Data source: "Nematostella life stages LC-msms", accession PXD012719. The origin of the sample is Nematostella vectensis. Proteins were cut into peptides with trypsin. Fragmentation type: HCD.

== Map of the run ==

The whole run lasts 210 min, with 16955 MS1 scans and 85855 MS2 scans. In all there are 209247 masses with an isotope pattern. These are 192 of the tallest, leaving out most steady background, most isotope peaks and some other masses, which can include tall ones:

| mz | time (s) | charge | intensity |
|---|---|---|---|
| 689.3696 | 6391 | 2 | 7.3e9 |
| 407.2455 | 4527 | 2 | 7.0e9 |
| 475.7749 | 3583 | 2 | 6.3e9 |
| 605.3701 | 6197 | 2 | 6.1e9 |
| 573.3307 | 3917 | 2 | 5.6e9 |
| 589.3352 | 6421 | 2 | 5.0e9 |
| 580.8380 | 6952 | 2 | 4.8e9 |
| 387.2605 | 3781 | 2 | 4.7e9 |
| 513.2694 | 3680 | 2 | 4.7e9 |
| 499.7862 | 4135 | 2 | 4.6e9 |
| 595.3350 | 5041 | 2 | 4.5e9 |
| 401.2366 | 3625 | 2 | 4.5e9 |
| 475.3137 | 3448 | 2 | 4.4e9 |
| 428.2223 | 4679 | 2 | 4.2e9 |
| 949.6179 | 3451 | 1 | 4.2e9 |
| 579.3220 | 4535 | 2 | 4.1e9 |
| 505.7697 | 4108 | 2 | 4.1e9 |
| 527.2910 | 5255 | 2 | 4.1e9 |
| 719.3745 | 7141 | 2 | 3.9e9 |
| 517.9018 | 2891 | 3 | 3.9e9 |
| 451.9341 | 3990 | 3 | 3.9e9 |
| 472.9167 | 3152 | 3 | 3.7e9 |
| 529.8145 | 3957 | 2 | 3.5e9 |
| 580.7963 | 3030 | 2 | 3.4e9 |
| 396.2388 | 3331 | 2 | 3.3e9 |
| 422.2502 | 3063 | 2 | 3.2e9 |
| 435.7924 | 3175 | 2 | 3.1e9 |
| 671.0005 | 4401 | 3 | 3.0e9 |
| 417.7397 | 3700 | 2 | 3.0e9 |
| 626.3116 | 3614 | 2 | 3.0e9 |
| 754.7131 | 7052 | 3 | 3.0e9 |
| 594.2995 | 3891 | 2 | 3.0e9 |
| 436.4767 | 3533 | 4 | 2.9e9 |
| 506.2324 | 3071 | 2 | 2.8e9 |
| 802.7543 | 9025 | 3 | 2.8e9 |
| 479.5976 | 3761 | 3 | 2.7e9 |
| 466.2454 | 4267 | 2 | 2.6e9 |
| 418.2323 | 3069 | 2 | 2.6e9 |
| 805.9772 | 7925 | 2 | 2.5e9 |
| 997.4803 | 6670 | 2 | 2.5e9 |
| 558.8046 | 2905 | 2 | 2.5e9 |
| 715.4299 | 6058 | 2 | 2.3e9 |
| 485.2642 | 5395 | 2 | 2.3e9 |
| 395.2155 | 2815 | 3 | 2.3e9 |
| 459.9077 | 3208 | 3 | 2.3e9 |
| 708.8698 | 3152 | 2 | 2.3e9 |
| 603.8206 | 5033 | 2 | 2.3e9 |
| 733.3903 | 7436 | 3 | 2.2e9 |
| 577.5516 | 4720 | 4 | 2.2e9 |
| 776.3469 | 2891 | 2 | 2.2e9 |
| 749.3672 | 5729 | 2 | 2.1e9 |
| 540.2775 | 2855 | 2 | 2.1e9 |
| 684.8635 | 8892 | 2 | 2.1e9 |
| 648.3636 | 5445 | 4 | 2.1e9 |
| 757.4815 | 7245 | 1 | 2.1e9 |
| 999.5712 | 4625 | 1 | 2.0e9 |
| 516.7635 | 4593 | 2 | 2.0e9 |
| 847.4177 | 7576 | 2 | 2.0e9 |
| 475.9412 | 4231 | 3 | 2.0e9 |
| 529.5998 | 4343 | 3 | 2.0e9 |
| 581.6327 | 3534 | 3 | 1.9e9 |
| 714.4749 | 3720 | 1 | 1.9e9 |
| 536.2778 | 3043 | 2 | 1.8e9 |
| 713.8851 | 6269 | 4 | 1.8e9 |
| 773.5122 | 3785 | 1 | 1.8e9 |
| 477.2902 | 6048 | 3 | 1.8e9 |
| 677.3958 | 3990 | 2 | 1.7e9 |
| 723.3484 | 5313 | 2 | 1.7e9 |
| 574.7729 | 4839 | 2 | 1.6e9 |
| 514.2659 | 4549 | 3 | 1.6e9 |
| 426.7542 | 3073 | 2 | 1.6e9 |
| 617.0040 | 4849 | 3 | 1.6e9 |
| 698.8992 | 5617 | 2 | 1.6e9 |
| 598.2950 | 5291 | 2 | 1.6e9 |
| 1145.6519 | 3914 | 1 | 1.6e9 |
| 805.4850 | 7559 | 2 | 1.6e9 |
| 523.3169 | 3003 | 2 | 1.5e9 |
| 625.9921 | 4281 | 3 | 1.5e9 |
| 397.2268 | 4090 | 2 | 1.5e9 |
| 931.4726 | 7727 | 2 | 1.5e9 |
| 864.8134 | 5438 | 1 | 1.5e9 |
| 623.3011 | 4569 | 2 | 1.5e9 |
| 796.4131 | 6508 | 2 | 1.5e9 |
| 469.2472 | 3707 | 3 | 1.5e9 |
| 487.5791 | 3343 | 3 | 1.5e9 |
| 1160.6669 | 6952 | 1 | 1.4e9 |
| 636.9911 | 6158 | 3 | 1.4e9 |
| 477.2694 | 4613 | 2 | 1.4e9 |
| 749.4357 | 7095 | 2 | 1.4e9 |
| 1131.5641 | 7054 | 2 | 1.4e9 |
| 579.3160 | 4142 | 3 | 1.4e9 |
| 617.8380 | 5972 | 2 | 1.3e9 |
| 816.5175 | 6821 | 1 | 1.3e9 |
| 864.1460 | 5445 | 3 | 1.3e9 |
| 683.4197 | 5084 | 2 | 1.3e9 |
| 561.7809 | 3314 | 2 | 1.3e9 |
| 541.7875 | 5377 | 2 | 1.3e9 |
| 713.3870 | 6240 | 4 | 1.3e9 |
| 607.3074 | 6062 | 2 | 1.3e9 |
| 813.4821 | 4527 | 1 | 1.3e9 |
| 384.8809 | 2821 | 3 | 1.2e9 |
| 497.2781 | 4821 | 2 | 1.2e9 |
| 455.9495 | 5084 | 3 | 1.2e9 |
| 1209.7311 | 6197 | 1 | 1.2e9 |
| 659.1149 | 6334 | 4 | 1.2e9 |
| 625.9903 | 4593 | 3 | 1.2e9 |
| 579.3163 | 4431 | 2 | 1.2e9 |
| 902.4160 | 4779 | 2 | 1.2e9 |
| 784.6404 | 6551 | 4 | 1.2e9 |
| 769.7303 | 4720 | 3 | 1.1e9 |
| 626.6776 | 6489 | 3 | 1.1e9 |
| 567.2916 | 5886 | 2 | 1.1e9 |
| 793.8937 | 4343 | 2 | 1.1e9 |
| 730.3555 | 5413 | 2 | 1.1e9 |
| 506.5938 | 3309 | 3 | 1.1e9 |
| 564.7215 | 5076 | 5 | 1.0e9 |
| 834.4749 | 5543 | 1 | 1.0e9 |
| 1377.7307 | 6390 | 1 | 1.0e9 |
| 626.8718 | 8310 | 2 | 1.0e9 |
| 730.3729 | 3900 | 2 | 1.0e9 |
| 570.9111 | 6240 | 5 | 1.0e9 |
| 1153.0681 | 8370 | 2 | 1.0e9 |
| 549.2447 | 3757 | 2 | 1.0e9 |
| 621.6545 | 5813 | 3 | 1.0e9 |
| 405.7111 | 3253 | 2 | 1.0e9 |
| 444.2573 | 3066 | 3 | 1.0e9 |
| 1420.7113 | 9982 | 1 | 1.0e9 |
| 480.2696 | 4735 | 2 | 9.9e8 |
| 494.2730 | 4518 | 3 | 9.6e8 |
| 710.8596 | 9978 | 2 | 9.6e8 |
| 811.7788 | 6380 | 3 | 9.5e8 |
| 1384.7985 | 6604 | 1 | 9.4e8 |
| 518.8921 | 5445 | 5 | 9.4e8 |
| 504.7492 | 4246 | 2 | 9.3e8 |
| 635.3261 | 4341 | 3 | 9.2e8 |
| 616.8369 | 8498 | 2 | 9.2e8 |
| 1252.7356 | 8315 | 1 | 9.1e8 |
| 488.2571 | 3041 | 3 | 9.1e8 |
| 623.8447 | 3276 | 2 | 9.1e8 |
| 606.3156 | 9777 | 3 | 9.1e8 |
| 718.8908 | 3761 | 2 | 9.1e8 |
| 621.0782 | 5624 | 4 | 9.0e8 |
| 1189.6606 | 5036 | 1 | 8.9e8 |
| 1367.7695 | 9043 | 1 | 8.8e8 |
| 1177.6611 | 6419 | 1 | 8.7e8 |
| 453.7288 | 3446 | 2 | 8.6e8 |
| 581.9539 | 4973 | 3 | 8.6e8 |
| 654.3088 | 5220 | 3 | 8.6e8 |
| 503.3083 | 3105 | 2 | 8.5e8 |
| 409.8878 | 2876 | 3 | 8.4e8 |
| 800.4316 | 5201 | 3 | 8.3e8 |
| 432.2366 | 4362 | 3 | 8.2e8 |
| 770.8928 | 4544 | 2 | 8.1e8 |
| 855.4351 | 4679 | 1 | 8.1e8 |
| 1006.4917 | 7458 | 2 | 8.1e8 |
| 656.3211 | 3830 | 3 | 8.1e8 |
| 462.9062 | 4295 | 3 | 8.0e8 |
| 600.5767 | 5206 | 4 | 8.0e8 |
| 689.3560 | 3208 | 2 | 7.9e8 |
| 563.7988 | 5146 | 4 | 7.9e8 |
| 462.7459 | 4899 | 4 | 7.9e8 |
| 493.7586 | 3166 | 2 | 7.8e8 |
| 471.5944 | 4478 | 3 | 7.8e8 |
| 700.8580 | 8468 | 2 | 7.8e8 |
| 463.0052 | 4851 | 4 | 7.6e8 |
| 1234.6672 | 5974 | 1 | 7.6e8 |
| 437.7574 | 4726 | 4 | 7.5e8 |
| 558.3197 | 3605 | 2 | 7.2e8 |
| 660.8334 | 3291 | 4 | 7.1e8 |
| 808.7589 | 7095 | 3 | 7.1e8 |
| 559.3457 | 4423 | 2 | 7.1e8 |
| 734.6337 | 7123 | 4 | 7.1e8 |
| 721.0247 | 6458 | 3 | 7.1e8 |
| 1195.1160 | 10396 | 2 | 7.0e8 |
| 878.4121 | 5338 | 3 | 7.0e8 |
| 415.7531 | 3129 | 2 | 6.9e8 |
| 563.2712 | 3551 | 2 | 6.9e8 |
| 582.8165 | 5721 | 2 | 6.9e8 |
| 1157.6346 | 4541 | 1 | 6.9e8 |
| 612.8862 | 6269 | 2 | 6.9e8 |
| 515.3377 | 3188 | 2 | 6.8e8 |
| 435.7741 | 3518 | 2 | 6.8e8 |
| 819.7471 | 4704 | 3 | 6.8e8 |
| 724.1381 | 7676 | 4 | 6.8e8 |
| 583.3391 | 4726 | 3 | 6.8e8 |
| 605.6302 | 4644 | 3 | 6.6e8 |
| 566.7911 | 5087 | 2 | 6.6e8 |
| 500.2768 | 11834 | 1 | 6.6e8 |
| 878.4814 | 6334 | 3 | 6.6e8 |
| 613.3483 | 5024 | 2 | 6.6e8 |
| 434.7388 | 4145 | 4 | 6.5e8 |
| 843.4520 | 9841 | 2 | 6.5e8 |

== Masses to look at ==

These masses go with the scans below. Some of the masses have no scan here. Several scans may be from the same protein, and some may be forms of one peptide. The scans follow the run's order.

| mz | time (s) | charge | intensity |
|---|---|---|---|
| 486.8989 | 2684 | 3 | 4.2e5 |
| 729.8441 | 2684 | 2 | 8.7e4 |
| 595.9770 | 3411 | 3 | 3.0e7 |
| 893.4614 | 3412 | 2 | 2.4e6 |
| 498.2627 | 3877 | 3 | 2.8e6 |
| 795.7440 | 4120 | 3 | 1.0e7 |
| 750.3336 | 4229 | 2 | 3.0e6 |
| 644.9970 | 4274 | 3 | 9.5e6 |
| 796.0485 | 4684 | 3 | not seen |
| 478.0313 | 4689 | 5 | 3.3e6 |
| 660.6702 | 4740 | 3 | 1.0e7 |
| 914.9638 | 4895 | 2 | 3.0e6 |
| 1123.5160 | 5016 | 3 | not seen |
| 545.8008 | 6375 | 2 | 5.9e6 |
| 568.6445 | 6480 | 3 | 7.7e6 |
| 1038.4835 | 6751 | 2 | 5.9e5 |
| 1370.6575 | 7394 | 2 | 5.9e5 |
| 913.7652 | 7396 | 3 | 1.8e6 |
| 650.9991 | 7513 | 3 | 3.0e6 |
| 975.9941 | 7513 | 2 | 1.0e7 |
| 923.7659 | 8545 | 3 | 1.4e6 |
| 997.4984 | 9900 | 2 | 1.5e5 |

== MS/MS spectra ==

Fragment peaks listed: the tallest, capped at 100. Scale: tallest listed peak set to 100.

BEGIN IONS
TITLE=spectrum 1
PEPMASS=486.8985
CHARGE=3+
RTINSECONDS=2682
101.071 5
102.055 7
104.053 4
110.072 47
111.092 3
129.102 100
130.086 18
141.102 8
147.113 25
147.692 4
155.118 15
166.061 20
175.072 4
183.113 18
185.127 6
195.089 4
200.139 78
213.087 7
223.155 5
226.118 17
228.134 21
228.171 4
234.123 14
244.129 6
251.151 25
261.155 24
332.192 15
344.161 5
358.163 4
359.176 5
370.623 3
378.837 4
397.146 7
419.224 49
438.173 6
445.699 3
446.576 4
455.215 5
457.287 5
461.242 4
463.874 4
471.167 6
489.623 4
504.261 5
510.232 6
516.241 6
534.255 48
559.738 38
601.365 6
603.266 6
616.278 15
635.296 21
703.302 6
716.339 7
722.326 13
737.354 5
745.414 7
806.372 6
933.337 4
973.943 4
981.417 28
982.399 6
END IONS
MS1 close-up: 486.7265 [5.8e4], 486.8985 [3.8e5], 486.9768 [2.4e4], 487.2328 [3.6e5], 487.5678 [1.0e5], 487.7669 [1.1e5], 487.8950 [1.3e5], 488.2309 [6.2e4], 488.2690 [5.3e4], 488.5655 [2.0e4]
Leading candidate: NIIHGSDSTDSANK (confident)
Protein: nucleoside-diphosphate kinase (NEMVEDRAFT_v1g115087, A7SE67)
Fragment matches:
y1-H2O+	129.102
a2+	200.139
y4+	419.224
y5+	534.255
immonium H	110.072
y11++	559.738
y10+	981.417
int(IH)	251.151
y1+	147.113
y2+	261.155
b2+	228.134
y6+	635.296
y1-NH3+	130.086
y3+	332.192
y12++	616.278
y7+	722.326
int(HGSD)	397.146
y2-NH3+	244.129
b8-H2O+	806.372
y5-H2O+	516.241
b7+	737.354
int(IH-CO)	223.155
int(HG)	195.089
b4-NH3+	461.242

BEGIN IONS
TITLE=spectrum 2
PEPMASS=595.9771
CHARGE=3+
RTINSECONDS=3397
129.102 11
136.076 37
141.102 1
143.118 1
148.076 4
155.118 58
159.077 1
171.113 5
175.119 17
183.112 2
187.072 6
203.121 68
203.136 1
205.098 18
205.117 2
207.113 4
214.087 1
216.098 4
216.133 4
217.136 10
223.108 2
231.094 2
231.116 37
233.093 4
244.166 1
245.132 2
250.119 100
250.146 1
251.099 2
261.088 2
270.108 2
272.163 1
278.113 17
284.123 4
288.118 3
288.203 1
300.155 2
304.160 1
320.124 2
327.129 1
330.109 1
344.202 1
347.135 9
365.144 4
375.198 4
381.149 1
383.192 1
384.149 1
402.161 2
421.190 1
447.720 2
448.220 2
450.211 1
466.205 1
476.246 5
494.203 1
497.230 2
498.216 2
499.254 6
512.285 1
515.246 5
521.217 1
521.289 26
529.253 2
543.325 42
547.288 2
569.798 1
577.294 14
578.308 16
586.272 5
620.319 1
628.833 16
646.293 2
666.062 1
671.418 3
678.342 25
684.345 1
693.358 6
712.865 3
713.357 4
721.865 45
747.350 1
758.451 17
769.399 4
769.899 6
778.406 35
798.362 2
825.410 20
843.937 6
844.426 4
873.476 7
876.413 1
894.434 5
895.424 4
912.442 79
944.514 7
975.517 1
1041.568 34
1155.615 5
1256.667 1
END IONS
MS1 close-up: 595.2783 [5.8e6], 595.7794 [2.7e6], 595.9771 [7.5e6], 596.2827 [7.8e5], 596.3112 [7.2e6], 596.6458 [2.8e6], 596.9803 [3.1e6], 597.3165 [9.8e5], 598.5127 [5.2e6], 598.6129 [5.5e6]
Leading candidate: VMLGETNPADSKPGTIR (confident)
Protein: nucleoside-diphosphate kinase (NEMVEDRAFT_v1g115087, A7SE67)
Fragment matches:
a2+	203.121
y14++	721.865
y5+	543.325
b2+	231.116
y15++	778.406
y10+	1041.568
y10++	521.289
y1+	175.119
y7+	758.451
y12++	628.833
y11++	578.308
int(ML-CO)	217.136
y8+	873.476
y9+	944.514
y16++	843.937
y15-NH3++	769.899
int(GE)	187.072
y13++	693.358
int(PADSK)	499.254
int(LG)	171.113
y11+	1155.615
int(SK)	216.133
y15-H2O++	769.399
int(PAD)	284.123
int(TN)	216.098
y14-NH3++	713.357
b9-H2O+	895.424
y14-H2O++	712.865
int(GET)	288.118
y6+	671.418
int(LGE)	300.155
int(GETN)	402.161
int(GET-H2O)	270.108
int(ML)	245.132
y12+	1256.667
y5++	272.163
y13-H2O++	684.345
int(GT)	159.077
y10-H2O++	512.285
y2+	288.203
y12-NH3++	620.319
int(LG-CO)	143.118
y11-NH3++	569.798
b3+	344.202

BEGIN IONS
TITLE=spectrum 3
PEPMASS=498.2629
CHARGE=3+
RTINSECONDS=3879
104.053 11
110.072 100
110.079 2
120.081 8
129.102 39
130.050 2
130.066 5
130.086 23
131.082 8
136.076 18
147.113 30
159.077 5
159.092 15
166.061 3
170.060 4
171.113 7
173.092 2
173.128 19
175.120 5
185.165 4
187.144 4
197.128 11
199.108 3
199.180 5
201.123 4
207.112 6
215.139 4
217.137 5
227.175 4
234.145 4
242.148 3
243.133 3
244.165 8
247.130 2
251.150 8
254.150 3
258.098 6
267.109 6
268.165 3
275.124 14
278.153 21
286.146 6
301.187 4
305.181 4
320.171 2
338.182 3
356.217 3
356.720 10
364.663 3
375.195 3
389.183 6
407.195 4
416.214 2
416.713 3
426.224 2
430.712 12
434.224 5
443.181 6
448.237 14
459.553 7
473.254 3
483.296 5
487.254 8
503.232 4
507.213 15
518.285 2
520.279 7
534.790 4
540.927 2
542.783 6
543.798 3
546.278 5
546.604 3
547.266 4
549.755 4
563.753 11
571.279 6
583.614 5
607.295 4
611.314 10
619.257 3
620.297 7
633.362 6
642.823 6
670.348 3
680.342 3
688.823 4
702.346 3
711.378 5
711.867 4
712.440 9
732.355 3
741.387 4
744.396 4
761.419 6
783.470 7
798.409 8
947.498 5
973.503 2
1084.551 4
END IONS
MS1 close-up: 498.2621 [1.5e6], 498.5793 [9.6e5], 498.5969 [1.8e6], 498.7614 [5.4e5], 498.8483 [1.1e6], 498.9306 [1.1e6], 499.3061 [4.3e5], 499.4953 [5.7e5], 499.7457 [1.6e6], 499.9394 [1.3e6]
Leading candidate: ASIHHWQLIEMK (confident)
Protein: Golgi apparatus protein 1 (NEMVEDRAFT_v1g81294, A7RHA9)
Fragment matches:
immonium H	110.072
y1-H2O+	129.102
y1+	147.113
y1-NH3+	130.086
y2+	278.153
int(SI-CO)	173.128
immonium W	159.092
int(HH)	275.124
b7++	430.712
immonium M	104.053
y9++	611.314
a2+	131.082
a3+	244.165
int(IH)	251.150
b8++	487.254
y4+	520.279
y8++	542.783
y5+	633.362
y6+	761.419
y3-H2O+	389.183
b2+	159.077
y11++	711.378
b5+	546.278
y7+	947.498
int(LI-CO)	199.180
int(SI)	201.123
y3+	407.195
b9-H2O++	534.790
int(LI)	227.175
y6-NH3+	744.396
y8+	1084.551
int(IE-CO)	215.139
int(IE)	243.133
int(LIE)	356.217
b3-H2O+	254.150
int(SIH)	338.182
b9++	543.798
b6+	732.355
int(QL)	242.148
b8+	973.503
int(SIH-H2O)	320.171
a5+	518.285
int(HH-CO)	247.130

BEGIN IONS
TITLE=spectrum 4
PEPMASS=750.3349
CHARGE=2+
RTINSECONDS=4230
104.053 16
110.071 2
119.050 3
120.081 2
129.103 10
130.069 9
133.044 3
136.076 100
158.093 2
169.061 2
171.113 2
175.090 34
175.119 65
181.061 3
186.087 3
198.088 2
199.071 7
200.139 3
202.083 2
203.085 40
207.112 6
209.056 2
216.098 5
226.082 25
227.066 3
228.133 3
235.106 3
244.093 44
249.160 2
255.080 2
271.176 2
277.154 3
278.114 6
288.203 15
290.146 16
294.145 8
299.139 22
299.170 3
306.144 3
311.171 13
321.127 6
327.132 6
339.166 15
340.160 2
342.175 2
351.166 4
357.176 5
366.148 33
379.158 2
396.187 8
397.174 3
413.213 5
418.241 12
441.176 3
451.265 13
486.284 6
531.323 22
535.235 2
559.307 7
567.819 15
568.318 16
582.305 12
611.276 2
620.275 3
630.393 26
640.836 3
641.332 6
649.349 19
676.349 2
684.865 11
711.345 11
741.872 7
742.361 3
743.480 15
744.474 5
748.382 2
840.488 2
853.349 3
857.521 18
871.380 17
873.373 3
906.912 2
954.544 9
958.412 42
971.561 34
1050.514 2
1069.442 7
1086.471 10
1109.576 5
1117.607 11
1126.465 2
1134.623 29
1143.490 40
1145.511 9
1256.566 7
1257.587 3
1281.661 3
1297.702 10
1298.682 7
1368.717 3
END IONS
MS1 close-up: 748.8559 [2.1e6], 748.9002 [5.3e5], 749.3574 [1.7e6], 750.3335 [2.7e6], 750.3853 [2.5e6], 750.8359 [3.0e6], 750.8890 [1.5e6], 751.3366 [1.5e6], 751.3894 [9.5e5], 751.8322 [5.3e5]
Leading candidate: ENLGQSC(+57.02)EMYIR (confident)
Protein: Golgi apparatus protein 1 (NEMVEDRAFT_v1g81294, A7RHA9)
Fragment matches:
immonium Y	136.076
y1+	175.119
b2+	244.093
y7+	958.412
y9+	1143.490
b2-H2O+	226.082
y6+	871.380
immonium M	104.053
b3-H2O+	339.166
y2+	288.203
y3+	451.265
y4+	582.305
y5+	711.345
y8+	1086.471
b4-H2O+	396.187
y8-NH3+	1069.442
y10+	1256.566
b3+	357.176
a2+	216.098
int(NLGQ)	413.213
int(LGQ)	299.170
b4-NH3+	397.174
int(GQ)	186.087
int(NL)	228.133
int(YI)	277.154
b2-NH3+	227.066
immonium C(cam)	133.044
y10-NH3++	620.275
int(NL-CO)	200.139
int(YI-CO)	249.160
y1-NH3+	158.093
y9-NH3+	1126.465
b6-H2O+	611.276
int(LG)	171.113
y2-NH3+	271.176

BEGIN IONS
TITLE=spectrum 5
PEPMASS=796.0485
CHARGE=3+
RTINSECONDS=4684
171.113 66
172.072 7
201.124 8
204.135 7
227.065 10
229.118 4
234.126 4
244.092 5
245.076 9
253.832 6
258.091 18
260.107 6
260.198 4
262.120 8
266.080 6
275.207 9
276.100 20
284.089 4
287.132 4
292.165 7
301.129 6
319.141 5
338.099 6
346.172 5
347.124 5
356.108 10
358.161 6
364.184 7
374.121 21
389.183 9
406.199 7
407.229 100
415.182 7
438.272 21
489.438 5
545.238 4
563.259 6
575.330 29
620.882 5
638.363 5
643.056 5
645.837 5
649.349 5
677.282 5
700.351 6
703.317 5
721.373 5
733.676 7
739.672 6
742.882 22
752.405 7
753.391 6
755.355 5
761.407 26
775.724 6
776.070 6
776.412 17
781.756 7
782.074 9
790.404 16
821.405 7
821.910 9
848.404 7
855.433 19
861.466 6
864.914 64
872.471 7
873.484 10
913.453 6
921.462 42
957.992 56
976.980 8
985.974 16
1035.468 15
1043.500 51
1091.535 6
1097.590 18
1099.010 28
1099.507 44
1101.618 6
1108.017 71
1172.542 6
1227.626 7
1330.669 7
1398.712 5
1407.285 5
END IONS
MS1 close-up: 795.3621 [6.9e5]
Leading candidate: AVEDEISNEC(+57.02)HNLLWHYKK with an M+1 precursor (confident)
Protein: Golgi apparatus protein 1 (NEMVEDRAFT_v1g81294, A7RHA9)
Fragment matches:
y17++	1108.017
b2+	171.113
y13++	864.914
y16++	1043.500
y17-NH3++	1099.507
y14++	921.462
y4+	575.330
y17-H2O++	1099.010
y5+	761.407
y3+	438.272
int(EDE)	374.121
y15++	985.974
int(EDE-H2O)	356.108
int(ED-H2O)	227.065
y12++ isotope	821.910
int(ED)	245.076
y2+	275.207
y15-H2O++	976.980
int(IS)	201.124
y12++	821.405
int(YK)	292.165
b4+	415.182
y8+	1101.618
int(DEI)	358.161
int(HY)	301.129
y10+	1398.712
int(NE)	244.092
int(VE)	229.118

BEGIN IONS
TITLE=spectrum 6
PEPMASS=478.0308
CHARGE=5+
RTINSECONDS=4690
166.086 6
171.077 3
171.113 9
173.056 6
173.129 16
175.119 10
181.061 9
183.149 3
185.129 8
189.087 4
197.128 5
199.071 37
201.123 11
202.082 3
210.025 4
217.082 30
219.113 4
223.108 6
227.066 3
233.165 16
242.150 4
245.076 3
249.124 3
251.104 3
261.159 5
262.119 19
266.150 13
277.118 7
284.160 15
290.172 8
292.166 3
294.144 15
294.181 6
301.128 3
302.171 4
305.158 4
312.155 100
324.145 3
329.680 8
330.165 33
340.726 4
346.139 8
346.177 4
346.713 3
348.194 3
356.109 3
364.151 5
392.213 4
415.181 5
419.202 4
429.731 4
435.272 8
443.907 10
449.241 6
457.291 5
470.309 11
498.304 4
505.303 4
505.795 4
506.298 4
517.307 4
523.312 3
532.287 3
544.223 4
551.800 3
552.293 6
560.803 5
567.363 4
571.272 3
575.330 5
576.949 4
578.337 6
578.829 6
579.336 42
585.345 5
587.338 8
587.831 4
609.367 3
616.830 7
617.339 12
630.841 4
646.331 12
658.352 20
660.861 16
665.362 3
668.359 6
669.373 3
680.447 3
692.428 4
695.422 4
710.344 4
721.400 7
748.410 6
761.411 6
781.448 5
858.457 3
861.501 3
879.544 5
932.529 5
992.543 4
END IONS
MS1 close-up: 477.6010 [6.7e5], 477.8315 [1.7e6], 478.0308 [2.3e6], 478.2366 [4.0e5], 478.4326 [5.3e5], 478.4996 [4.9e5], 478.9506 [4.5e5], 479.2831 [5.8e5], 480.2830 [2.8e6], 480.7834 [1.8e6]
Leading candidate: AVEDEISNEC(+57.02)HNLLWHYKK with an M+1 precursor (tentative); alternatively AVEDEISNEC(+57.02)HN(+0.98)LLWHYKK (doubtful)
The 1 Da shift has two readings: isotope or deamidation.
Protein: Golgi apparatus protein 1 (NEMVEDRAFT_v1g81294, A7RHA9), if the peptide is right
Fragment matches, assuming the first:
b2+	171.113
y5+	761.411
b4+	415.181
y4+	575.330
b5+	544.223
y13+++	576.949
y6+++	292.166

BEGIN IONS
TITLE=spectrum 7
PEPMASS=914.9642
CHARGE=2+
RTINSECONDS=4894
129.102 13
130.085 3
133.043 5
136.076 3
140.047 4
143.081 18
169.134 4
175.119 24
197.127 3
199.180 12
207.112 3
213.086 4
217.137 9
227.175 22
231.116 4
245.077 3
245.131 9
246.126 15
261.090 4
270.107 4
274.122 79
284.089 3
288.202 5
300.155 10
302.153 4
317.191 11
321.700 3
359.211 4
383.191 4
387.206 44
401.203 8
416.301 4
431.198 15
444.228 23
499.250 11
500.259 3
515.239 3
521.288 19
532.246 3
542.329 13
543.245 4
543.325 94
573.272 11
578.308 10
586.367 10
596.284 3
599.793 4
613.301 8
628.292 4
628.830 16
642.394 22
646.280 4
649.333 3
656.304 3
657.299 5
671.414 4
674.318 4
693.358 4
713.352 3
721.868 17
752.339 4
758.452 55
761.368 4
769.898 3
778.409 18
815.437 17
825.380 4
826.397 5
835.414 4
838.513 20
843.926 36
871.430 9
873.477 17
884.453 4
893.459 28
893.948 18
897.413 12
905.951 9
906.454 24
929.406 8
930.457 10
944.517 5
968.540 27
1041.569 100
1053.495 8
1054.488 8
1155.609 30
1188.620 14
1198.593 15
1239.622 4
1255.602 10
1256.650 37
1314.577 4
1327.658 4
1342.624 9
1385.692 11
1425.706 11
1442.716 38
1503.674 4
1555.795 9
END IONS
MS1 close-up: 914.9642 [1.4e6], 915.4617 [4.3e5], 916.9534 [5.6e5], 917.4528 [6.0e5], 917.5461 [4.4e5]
Compared with scan 2, the neutral mass is about 43.00 Da heavier. The peaks in common include that scan's y11+, y11++, y12+, y12++, y13++, y14++, y15++ and y16++. Shifted by that mass: that scan's b2+ to 274.122, b3+ to 387.206.
Leading candidate: (+43.01)-VMLGETNPADSKPGTIR (fairly confident)
Protein: nucleoside-diphosphate kinase (NEMVEDRAFT_v1g115087, A7SE67)
Fragment matches:
y10+	1041.569
y5+	543.325
b2+	274.122
y7+	758.452
b3+	387.206
y14+	1442.716
y12+	1256.650
y16++	843.926
y11+	1155.609
y1+	175.119
precursor-NH3++	906.454
b4+	444.228
y10++	521.288
b1+	143.081
y15++	778.409
y8+	873.477
y14++	721.868
y12++	628.830
int(MLGE)	431.198
a2+	246.126
int(PADSK)	499.250
y14-NH3+	1425.706
b5+	573.272
y13+	1385.692
y11++	578.308
int(LGE)	300.155
precursor-H2O++	905.951
int(ML)	245.131
int(ML-CO)	217.137
y15+	1555.795
int(LGET)	401.203
y2+	288.202
y9+	944.517
y6+	671.414
y13++	693.358
int(MLG)	302.153
y16-NH3++	835.414
a3+	359.211
y12-NH3+	1239.622
b6+	674.318
b6-H2O+	656.304
y15-NH3++	769.898
y14-NH3++	713.352

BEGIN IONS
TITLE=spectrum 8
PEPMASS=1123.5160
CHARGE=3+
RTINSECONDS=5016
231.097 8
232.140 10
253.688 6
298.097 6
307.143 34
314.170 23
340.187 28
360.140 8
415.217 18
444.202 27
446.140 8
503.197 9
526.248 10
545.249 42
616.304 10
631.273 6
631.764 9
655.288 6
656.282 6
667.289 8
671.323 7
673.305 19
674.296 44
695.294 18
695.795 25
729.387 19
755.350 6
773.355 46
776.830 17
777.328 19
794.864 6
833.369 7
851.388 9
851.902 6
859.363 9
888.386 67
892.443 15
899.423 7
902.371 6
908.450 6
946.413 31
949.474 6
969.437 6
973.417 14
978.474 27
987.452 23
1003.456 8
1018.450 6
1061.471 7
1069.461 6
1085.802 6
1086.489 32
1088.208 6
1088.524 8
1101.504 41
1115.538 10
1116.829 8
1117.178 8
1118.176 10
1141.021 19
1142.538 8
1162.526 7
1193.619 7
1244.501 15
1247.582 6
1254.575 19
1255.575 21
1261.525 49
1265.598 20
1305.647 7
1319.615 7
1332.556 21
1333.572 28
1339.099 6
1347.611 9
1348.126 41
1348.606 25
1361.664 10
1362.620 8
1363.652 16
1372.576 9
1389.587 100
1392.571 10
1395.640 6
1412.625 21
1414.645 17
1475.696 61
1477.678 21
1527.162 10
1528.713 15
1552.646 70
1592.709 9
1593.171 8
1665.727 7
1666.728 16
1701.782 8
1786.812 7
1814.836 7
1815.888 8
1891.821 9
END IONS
Leading candidate: IAETEEGENIKFNPELYGAC(+57.02)NVDVETHC(+57.02)K with an M+2 precursor (confident)
Protein: Golgi apparatus protein 1 (NEMVEDRAFT_v1g81294, A7RHA9)
Fragment matches:
y12+	1389.587
y13+	1552.646
y7+	888.386
b13+	1475.696
y10+	1261.525
y6+	773.355
y5+	674.296
y4+	545.249
y9+	1101.504
y2+	307.143
b10+	1086.489
y16++	946.413
int(PEL)	340.187
y3+	444.202
y12++ isotope	695.795
y8+	987.452
b3+	314.170
y11+	1332.556
b6+	673.305
y13++ isotope	777.328
y21++	1254.575
y19++	1141.021
b4+	415.217
y12++	695.294
y13++	776.830
y14+ isotope	1666.728
y10-NH3+	1244.501
b9+	973.417
y26++	1527.162
b5-H2O+	526.248
b12+	1361.664
b8+	859.363
y16+	1891.821
y12-NH3+	1372.576
b15++	851.388
y23++	1347.611
int(ET)	231.097
b15+	1701.782
precursor-NH3+++	1117.178
precursor-H2O+++	1116.829
int(ETE)	360.140
b16-NH3++	899.423
y27+++	1061.471
y14++	833.369
y14+	1665.727
y10++	631.273
y5-H2O+	656.282
b6-H2O+	655.288
y26+++	1018.450
y23-NH3++	1339.099
b10-NH3+	1069.461
int(HC(+57.02))	298.097
y6-H2O+	755.350
y8-H2O+	969.437

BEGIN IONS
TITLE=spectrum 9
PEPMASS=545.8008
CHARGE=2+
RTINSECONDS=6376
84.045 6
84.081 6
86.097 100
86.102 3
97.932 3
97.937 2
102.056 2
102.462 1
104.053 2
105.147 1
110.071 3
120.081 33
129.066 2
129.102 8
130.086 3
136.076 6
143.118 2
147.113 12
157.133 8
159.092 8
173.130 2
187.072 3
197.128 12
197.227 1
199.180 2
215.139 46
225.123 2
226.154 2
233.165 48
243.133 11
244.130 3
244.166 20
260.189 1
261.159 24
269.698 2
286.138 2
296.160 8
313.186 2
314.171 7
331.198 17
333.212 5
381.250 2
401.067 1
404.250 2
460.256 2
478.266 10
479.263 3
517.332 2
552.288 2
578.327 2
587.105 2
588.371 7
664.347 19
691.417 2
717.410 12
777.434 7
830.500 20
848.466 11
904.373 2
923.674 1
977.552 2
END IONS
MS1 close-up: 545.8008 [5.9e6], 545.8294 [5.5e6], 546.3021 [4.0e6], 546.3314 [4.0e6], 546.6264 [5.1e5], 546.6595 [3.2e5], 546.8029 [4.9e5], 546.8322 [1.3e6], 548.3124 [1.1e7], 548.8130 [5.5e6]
Leading candidate: EIALWFSPK (confident)
Protein: nucleoside-diphosphate kinase (NEMVEDRAFT_v1g115087, A7SE67)
Fragment matches:
immonium L/I	86.097
a2+	215.139
immonium F	120.081
y2+	244.166
y5+	664.347
y3+	331.198
y1+	147.113
y7+	848.466
b2+	243.133
y4+	478.266
b3-H2O+	296.160
immonium W	159.092
y1-H2O+	129.102
b3+	314.171
y6+	777.434
immonium K-NH3	84.081
immonium E-H2O	84.045
y1-NH3+	130.086
y2-H2O+	226.154
y4-H2O+	460.256
a1+	102.056
b2-H2O+	225.123
y3-H2O+	313.186

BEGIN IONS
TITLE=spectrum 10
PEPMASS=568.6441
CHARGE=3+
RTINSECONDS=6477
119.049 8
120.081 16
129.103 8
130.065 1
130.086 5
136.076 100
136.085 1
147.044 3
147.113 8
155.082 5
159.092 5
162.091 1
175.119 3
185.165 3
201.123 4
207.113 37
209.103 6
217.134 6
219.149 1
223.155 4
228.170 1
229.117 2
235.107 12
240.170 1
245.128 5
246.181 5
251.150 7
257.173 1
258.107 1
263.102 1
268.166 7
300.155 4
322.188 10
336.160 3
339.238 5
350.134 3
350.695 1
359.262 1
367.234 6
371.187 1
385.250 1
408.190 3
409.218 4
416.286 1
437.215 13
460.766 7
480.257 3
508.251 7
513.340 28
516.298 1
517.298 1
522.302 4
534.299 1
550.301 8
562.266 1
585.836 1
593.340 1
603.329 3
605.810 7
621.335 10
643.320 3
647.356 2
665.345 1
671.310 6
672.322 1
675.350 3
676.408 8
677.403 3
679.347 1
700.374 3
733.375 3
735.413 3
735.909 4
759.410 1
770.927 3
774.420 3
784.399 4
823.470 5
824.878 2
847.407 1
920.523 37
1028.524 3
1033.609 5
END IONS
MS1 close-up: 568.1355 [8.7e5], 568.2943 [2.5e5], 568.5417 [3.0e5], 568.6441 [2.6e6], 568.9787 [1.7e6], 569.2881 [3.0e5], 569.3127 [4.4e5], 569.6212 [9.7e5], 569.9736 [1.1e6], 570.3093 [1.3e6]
Leading candidate: YADLAHLPFYPGLVK (confident)
Protein: nucleoside-diphosphate kinase (NEMVEDRAFT_v1g115087, A7SE67)
Fragment matches:
immonium Y	136.076
a2+	207.113
y8+	920.523
y5+	513.340
immonium F	120.081
int(DLAH)	437.215
b2+	235.107
int(LAH)	322.188
y6+	676.408
y1-H2O+	129.103
y1+	147.113
int(HL)	251.150
y8++	460.766
int(PGL)	268.166
int(AH)	209.103
int(PGLV)	367.234
b6+	671.310
int(PF-CO)	217.134
y9+	1033.609
y1-NH3+	130.086
int(PG)	155.082
int(PF)	245.128
y2+	246.181
y7+	823.470
b7+	784.399
int(HL-CO)	223.155
y13++ isotope	735.909
int(DL-CO)	201.123
int(ADL)	300.155
b3+	350.134
y13++	735.413
b6++	336.160
y14++	770.927
b9+	1028.524
a6+	643.320
int(PFY)	408.190
int(PFYPGL)	675.350
int(DL)	229.117
y4+	416.286
y2-H2O+	228.170
y5++	257.173
int(PFYPG)	562.266
y10++	585.836
y3+	359.262

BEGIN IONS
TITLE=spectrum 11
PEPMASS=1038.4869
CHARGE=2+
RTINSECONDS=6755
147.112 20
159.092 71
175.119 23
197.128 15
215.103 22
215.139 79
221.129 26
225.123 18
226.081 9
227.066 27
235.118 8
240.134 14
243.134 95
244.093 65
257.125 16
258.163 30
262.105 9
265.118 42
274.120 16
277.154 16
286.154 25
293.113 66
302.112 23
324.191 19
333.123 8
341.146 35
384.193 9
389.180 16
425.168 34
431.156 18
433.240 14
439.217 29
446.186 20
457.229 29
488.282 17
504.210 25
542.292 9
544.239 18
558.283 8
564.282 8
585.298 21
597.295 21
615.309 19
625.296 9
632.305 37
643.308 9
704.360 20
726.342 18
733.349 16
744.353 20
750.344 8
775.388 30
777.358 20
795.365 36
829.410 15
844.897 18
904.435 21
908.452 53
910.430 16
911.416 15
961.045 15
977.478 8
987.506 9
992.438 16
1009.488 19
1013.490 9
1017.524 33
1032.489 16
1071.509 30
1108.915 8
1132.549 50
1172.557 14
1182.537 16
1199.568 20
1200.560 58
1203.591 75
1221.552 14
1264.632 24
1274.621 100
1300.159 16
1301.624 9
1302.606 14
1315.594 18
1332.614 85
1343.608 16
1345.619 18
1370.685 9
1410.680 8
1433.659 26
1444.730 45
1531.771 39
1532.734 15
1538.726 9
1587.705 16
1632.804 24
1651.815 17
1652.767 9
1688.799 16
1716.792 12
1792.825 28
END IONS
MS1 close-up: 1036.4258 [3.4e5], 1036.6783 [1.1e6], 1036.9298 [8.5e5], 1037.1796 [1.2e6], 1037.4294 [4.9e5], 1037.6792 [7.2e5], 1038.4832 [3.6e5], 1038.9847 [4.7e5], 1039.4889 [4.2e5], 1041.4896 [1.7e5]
Leading candidate: ELVDWTPNEYKYIYEN (confident)
Protein: nucleoside-diphosphate kinase (NEMVEDRAFT_v1g115087, A7SE67)
Fragment matches:
b2+	243.134
y10+	1332.614
a2+	215.139
immonium W	159.092
y2-H2O+	244.093
int(PNEYK)	632.305
int(PNEYKY)	795.365
int(PNE)	341.146
y3+	425.168
b4+	457.229
b4-H2O+	439.217
y11+	1433.659
int(PNEY)	504.210
b6+	744.353
b3-H2O+	324.191
b2-H2O+	225.123
b6-H2O+	726.342
y10-NH3+	1315.594
b13+	1651.815
y6+	829.410
b5-H2O+	625.296
b5+	643.308
b12+	1538.726
y2+	262.105

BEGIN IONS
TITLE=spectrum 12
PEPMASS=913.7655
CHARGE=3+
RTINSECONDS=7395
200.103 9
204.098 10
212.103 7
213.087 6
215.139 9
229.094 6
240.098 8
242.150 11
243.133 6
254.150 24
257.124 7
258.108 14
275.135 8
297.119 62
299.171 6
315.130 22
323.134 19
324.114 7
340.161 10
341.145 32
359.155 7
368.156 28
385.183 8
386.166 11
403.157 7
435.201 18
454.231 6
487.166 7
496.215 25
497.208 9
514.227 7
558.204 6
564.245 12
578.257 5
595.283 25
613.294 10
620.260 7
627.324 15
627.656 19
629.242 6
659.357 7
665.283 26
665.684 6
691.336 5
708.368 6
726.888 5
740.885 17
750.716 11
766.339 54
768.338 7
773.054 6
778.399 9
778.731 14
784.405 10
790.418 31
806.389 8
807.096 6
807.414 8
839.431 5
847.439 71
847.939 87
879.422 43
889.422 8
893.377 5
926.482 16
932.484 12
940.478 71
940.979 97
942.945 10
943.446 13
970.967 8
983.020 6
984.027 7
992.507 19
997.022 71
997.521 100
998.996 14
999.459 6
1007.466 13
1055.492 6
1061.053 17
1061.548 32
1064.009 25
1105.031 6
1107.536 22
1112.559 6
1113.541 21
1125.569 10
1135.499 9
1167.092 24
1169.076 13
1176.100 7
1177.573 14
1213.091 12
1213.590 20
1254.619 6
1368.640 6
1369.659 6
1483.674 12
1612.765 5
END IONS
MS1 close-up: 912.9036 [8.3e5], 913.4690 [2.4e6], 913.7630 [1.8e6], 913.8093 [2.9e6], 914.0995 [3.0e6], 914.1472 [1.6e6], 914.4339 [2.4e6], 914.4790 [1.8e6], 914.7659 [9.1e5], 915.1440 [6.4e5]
Leading candidate: EGQAQVLEC(+57.02)LKDNFDILTTEC(+57.02)QK (fairly confident)
Protein: Golgi apparatus protein 1 (NEMVEDRAFT_v1g81294, A7RHA9)
Fragment matches:
b3-H2O+	297.119
y6+	766.339
y7+	879.422
b4-H2O+	368.156
b6-H2O+	595.283
y17++	1064.009
b5-H2O+	496.215
y9+	1107.536
b3+	315.130
y18++	1113.541
y20++ isotope	1213.590
y8+	992.507
y3+	435.201
y19++	1177.573
y16++	1007.466
y15++ isotope	943.446
y12+	1483.674
y4+	564.245
y20++	1213.091
b4+	386.166
b6+	613.294
y15++	942.945
y13++	806.389
int(GQAQ)	385.183
b5+	514.227
int(GQA)	257.124
y18-NH3++	1105.031
int(AQV)	299.171
b7-H2O+	708.368
y11+	1368.640
y17-NH3++	1055.492

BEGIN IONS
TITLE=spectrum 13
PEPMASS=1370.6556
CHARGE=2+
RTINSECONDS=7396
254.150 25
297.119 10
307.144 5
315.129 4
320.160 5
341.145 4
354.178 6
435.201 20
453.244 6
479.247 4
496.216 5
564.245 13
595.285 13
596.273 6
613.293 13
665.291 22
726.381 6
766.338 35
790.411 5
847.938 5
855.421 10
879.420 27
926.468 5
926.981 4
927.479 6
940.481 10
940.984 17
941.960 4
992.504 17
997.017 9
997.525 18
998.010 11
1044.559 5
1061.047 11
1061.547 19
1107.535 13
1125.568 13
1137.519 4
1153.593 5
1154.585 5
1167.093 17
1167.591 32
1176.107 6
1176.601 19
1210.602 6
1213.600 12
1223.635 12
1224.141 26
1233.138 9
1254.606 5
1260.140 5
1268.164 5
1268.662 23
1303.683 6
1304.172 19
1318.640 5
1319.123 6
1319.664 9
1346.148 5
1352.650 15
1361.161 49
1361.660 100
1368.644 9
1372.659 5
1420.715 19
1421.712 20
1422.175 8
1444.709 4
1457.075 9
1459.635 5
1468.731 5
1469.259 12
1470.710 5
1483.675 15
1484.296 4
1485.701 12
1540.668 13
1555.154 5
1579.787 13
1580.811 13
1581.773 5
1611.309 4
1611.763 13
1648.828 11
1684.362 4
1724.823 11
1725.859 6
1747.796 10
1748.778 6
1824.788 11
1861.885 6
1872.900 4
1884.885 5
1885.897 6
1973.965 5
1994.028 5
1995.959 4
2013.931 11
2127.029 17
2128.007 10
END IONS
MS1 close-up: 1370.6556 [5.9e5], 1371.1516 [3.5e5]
Leading candidate: EGQAQVLEC(+57.02)LKDNFDILTTEC(+57.02)QK with an M+1 precursor (confident)
Protein: Golgi apparatus protein 1 (NEMVEDRAFT_v1g81294, A7RHA9)
Fragment matches:
precursor-H2O++ isotope	1361.660
precursor-H2O++	1361.161
y6+	766.338
y7+	879.420
y5+	665.291
y3+	435.201
y17+	2127.029
y8+	992.504
y12+	1483.675
b6+	613.293
y4+	564.245
y9+	1107.535
b6-H2O+	595.285
y13+	1611.763
b13+	1485.701
y16+	2013.931
b3-H2O+	297.119
b8+	855.421
b15+	1747.796
y11+	1368.644
b7+	726.381
y15+ isotope	1885.897
b6-NH3+	596.273
b5-H2O+	496.216
b17+	1973.965
y10+	1254.606
y15+	1884.885
b3+	315.129

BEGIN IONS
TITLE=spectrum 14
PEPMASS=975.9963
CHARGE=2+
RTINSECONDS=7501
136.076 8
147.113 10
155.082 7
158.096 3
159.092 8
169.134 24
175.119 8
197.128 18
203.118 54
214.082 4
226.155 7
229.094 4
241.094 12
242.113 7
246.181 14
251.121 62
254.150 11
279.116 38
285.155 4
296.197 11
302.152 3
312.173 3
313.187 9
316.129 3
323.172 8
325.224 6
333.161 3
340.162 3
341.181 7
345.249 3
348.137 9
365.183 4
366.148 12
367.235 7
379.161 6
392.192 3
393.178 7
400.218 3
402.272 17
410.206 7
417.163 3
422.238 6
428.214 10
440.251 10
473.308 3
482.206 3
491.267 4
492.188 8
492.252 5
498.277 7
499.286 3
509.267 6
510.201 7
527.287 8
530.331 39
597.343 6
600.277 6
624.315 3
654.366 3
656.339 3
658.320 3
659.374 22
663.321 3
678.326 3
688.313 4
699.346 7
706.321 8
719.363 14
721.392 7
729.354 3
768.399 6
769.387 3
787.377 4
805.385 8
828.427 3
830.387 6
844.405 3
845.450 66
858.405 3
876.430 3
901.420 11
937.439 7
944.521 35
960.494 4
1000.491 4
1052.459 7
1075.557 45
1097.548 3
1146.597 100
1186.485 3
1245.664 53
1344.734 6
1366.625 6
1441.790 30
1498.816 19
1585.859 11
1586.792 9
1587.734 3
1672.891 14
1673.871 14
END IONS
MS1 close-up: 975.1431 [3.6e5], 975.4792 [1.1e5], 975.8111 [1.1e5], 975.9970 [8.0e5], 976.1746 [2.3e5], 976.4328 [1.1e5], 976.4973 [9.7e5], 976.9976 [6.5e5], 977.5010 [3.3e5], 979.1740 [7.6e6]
Leading candidate: FMSSGPVVAMVWEGAGVVK (confident)
Protein: nucleoside-diphosphate kinase (NEMVEDRAFT_v1g115087, A7SE67)
Fragment matches:
y11+	1146.597
y8+	845.450
a2+	251.121
y12+	1245.664
y10+	1075.557
y6+	530.331
b2+	279.116
y9+	944.521
y14+	1441.790
int(PV-CO)	169.134
y7+	659.374
y15+	1498.816
int(PV)	197.128
y4+	402.272
y17+	1672.891
y2+	246.181
b3+	366.148
y16+	1585.859
int(GPV)	254.150
int(PVV)	296.197
y1+	147.113
b3-H2O+	348.137
b5-H2O+	492.188
immonium W	159.092
b7+	706.321
b8+	805.385
b5+	510.201
int(SGPV)	341.181
int(GP)	155.082
int(PVVA)	367.235
y14++	721.392
int(SGP)	242.113
int(PVVAM)	498.277
y13+	1344.734
int(PVVAMV)	597.343
b8-H2O+	787.377
int(GAGV)	285.155
b7-H2O+	688.313
int(VAM)	302.152
y5+	473.308
a7+	678.326
y3+	345.249
b9+	876.430
y8-NH3+	828.427
int(WE)	316.129
a5+	482.206

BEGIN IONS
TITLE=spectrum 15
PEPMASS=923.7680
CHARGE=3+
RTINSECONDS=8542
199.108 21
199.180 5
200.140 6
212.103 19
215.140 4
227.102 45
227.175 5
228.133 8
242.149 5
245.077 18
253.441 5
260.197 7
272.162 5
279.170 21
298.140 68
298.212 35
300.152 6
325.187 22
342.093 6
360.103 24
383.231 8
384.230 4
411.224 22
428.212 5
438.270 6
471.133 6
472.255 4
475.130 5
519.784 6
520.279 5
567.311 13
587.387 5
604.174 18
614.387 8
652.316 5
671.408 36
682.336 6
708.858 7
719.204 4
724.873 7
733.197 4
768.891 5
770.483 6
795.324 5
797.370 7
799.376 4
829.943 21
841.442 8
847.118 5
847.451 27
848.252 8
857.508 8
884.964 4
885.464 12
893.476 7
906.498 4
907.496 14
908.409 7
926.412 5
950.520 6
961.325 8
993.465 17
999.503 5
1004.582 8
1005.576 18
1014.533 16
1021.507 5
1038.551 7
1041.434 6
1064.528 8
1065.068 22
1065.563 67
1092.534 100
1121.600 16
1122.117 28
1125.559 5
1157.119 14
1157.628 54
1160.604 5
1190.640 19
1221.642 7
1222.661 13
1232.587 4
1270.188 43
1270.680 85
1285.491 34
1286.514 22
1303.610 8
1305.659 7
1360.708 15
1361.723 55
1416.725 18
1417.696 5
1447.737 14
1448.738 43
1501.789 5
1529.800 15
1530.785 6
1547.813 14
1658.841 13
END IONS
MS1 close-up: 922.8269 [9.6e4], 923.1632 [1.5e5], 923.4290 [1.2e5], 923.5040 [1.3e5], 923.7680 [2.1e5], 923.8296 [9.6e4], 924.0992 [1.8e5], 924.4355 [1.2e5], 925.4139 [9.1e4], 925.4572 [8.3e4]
Leading candidate: unknown

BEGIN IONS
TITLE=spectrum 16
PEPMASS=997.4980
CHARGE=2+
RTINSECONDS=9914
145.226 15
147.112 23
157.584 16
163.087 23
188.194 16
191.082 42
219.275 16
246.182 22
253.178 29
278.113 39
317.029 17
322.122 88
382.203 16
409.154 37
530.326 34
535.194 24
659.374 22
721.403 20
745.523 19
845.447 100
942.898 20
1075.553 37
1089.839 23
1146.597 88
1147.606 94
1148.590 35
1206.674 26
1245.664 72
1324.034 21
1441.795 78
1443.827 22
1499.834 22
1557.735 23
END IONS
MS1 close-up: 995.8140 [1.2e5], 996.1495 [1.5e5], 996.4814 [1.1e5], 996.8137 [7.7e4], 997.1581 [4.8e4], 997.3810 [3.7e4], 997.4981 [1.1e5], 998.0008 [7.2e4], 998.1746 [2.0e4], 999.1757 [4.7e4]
Against scan 14, this peptide measures about 43.00 Da heavier. Recurring here: that scan's y6+, y7+, y8+, y10+, y11+, y12+, y14+ and y14++. Shifted by that mass: scan 14's b2+ to 322.122, b3+ to 409.154.
Leading candidate: (+43.01)-FMSSGPVVAMVWEGAGVVK (fairly confident)
Protein: nucleoside-diphosphate kinase (NEMVEDRAFT_v1g115087, A7SE67)
Fragment matches:
y8+	845.447
y11+ isotope	1147.606
b2+	322.122
y11+	1146.597
y14+	1441.795
y12+	1245.664
b1+	191.082
b3+	409.154
y10+	1075.553
y6+	530.326
b5-H2O+	535.194
a1+	163.087
y1+	147.112
y7+	659.374
y2+	246.182
y14++	721.403

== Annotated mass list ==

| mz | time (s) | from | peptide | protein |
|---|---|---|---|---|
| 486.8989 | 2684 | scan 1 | NIIHGSDSTDSANK | nucleoside-diphosphate kinase (A7SE67) |
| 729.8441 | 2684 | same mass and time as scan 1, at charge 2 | NIIHGSDSTDSANK | nucleoside-diphosphate kinase (A7SE67) |
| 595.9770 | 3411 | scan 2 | VMLGETNPADSKPGTIR | nucleoside-diphosphate kinase (A7SE67) |
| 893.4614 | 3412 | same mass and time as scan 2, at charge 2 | VMLGETNPADSKPGTIR | nucleoside-diphosphate kinase (A7SE67) |
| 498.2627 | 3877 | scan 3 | ASIHHWQLIEMK | Golgi apparatus protein 1 (A7RHA9) |
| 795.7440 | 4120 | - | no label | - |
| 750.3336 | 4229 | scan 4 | ENLGQSC(+57.02)EMYIR | Golgi apparatus protein 1 (A7RHA9) |
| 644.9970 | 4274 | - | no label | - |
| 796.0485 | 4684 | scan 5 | AVEDEISNEC(+57.02)HNLLWHYKK with an M+1 precursor | Golgi apparatus protein 1 (A7RHA9) |
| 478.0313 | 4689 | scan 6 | AVEDEISNEC(+57.02)HNLLWHYKK with an M+1 precursor (only a guess) | Golgi apparatus protein 1 (A7RHA9), if the peptide is right |
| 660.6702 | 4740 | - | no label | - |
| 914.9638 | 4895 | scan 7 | (+43.01)-VMLGETNPADSKPGTIR | nucleoside-diphosphate kinase (A7SE67) |
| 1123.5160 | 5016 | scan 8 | IAETEEGENIKFNPELYGAC(+57.02)NVDVETHC(+57.02)K with an M+2 precursor | Golgi apparatus protein 1 (A7RHA9) |
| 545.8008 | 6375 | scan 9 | EIALWFSPK | nucleoside-diphosphate kinase (A7SE67) |
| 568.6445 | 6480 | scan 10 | YADLAHLPFYPGLVK | nucleoside-diphosphate kinase (A7SE67) |
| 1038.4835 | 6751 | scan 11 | ELVDWTPNEYKYIYEN | nucleoside-diphosphate kinase (A7SE67) |
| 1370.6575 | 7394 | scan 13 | EGQAQVLEC(+57.02)LKDNFDILTTEC(+57.02)QK with an M+1 precursor | Golgi apparatus protein 1 (A7RHA9) |
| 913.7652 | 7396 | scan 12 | EGQAQVLEC(+57.02)LKDNFDILTTEC(+57.02)QK | Golgi apparatus protein 1 (A7RHA9) |
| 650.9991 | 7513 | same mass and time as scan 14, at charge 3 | FMSSGPVVAMVWEGAGVVK | nucleoside-diphosphate kinase (A7SE67) |
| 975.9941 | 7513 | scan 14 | FMSSGPVVAMVWEGAGVVK | nucleoside-diphosphate kinase (A7SE67) |
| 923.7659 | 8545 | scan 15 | no label | - |
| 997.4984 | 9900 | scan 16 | (+43.01)-FMSSGPVVAMVWEGAGVVK | nucleoside-diphosphate kinase (A7SE67) |

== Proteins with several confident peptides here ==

- Scans 1, 2, 7, 9, 10, 11, 14 and 16: 6 peptides of nucleoside-diphosphate kinase (NEMVEDRAFT_v1g115087, A7SE67). These scans cover residues 64-97, 101-117 and 127-165 of its 165 residues.
- Scans 3, 4, 5, 8, 12 and 13: 5 peptides of Golgi apparatus protein 1 (NEMVEDRAFT_v1g81294, A7RHA9). These scans cover residues 35-53, 628-639, 698-726, 730-752 and 867-878 of its 1065 residues. Scan 6 may belong here too.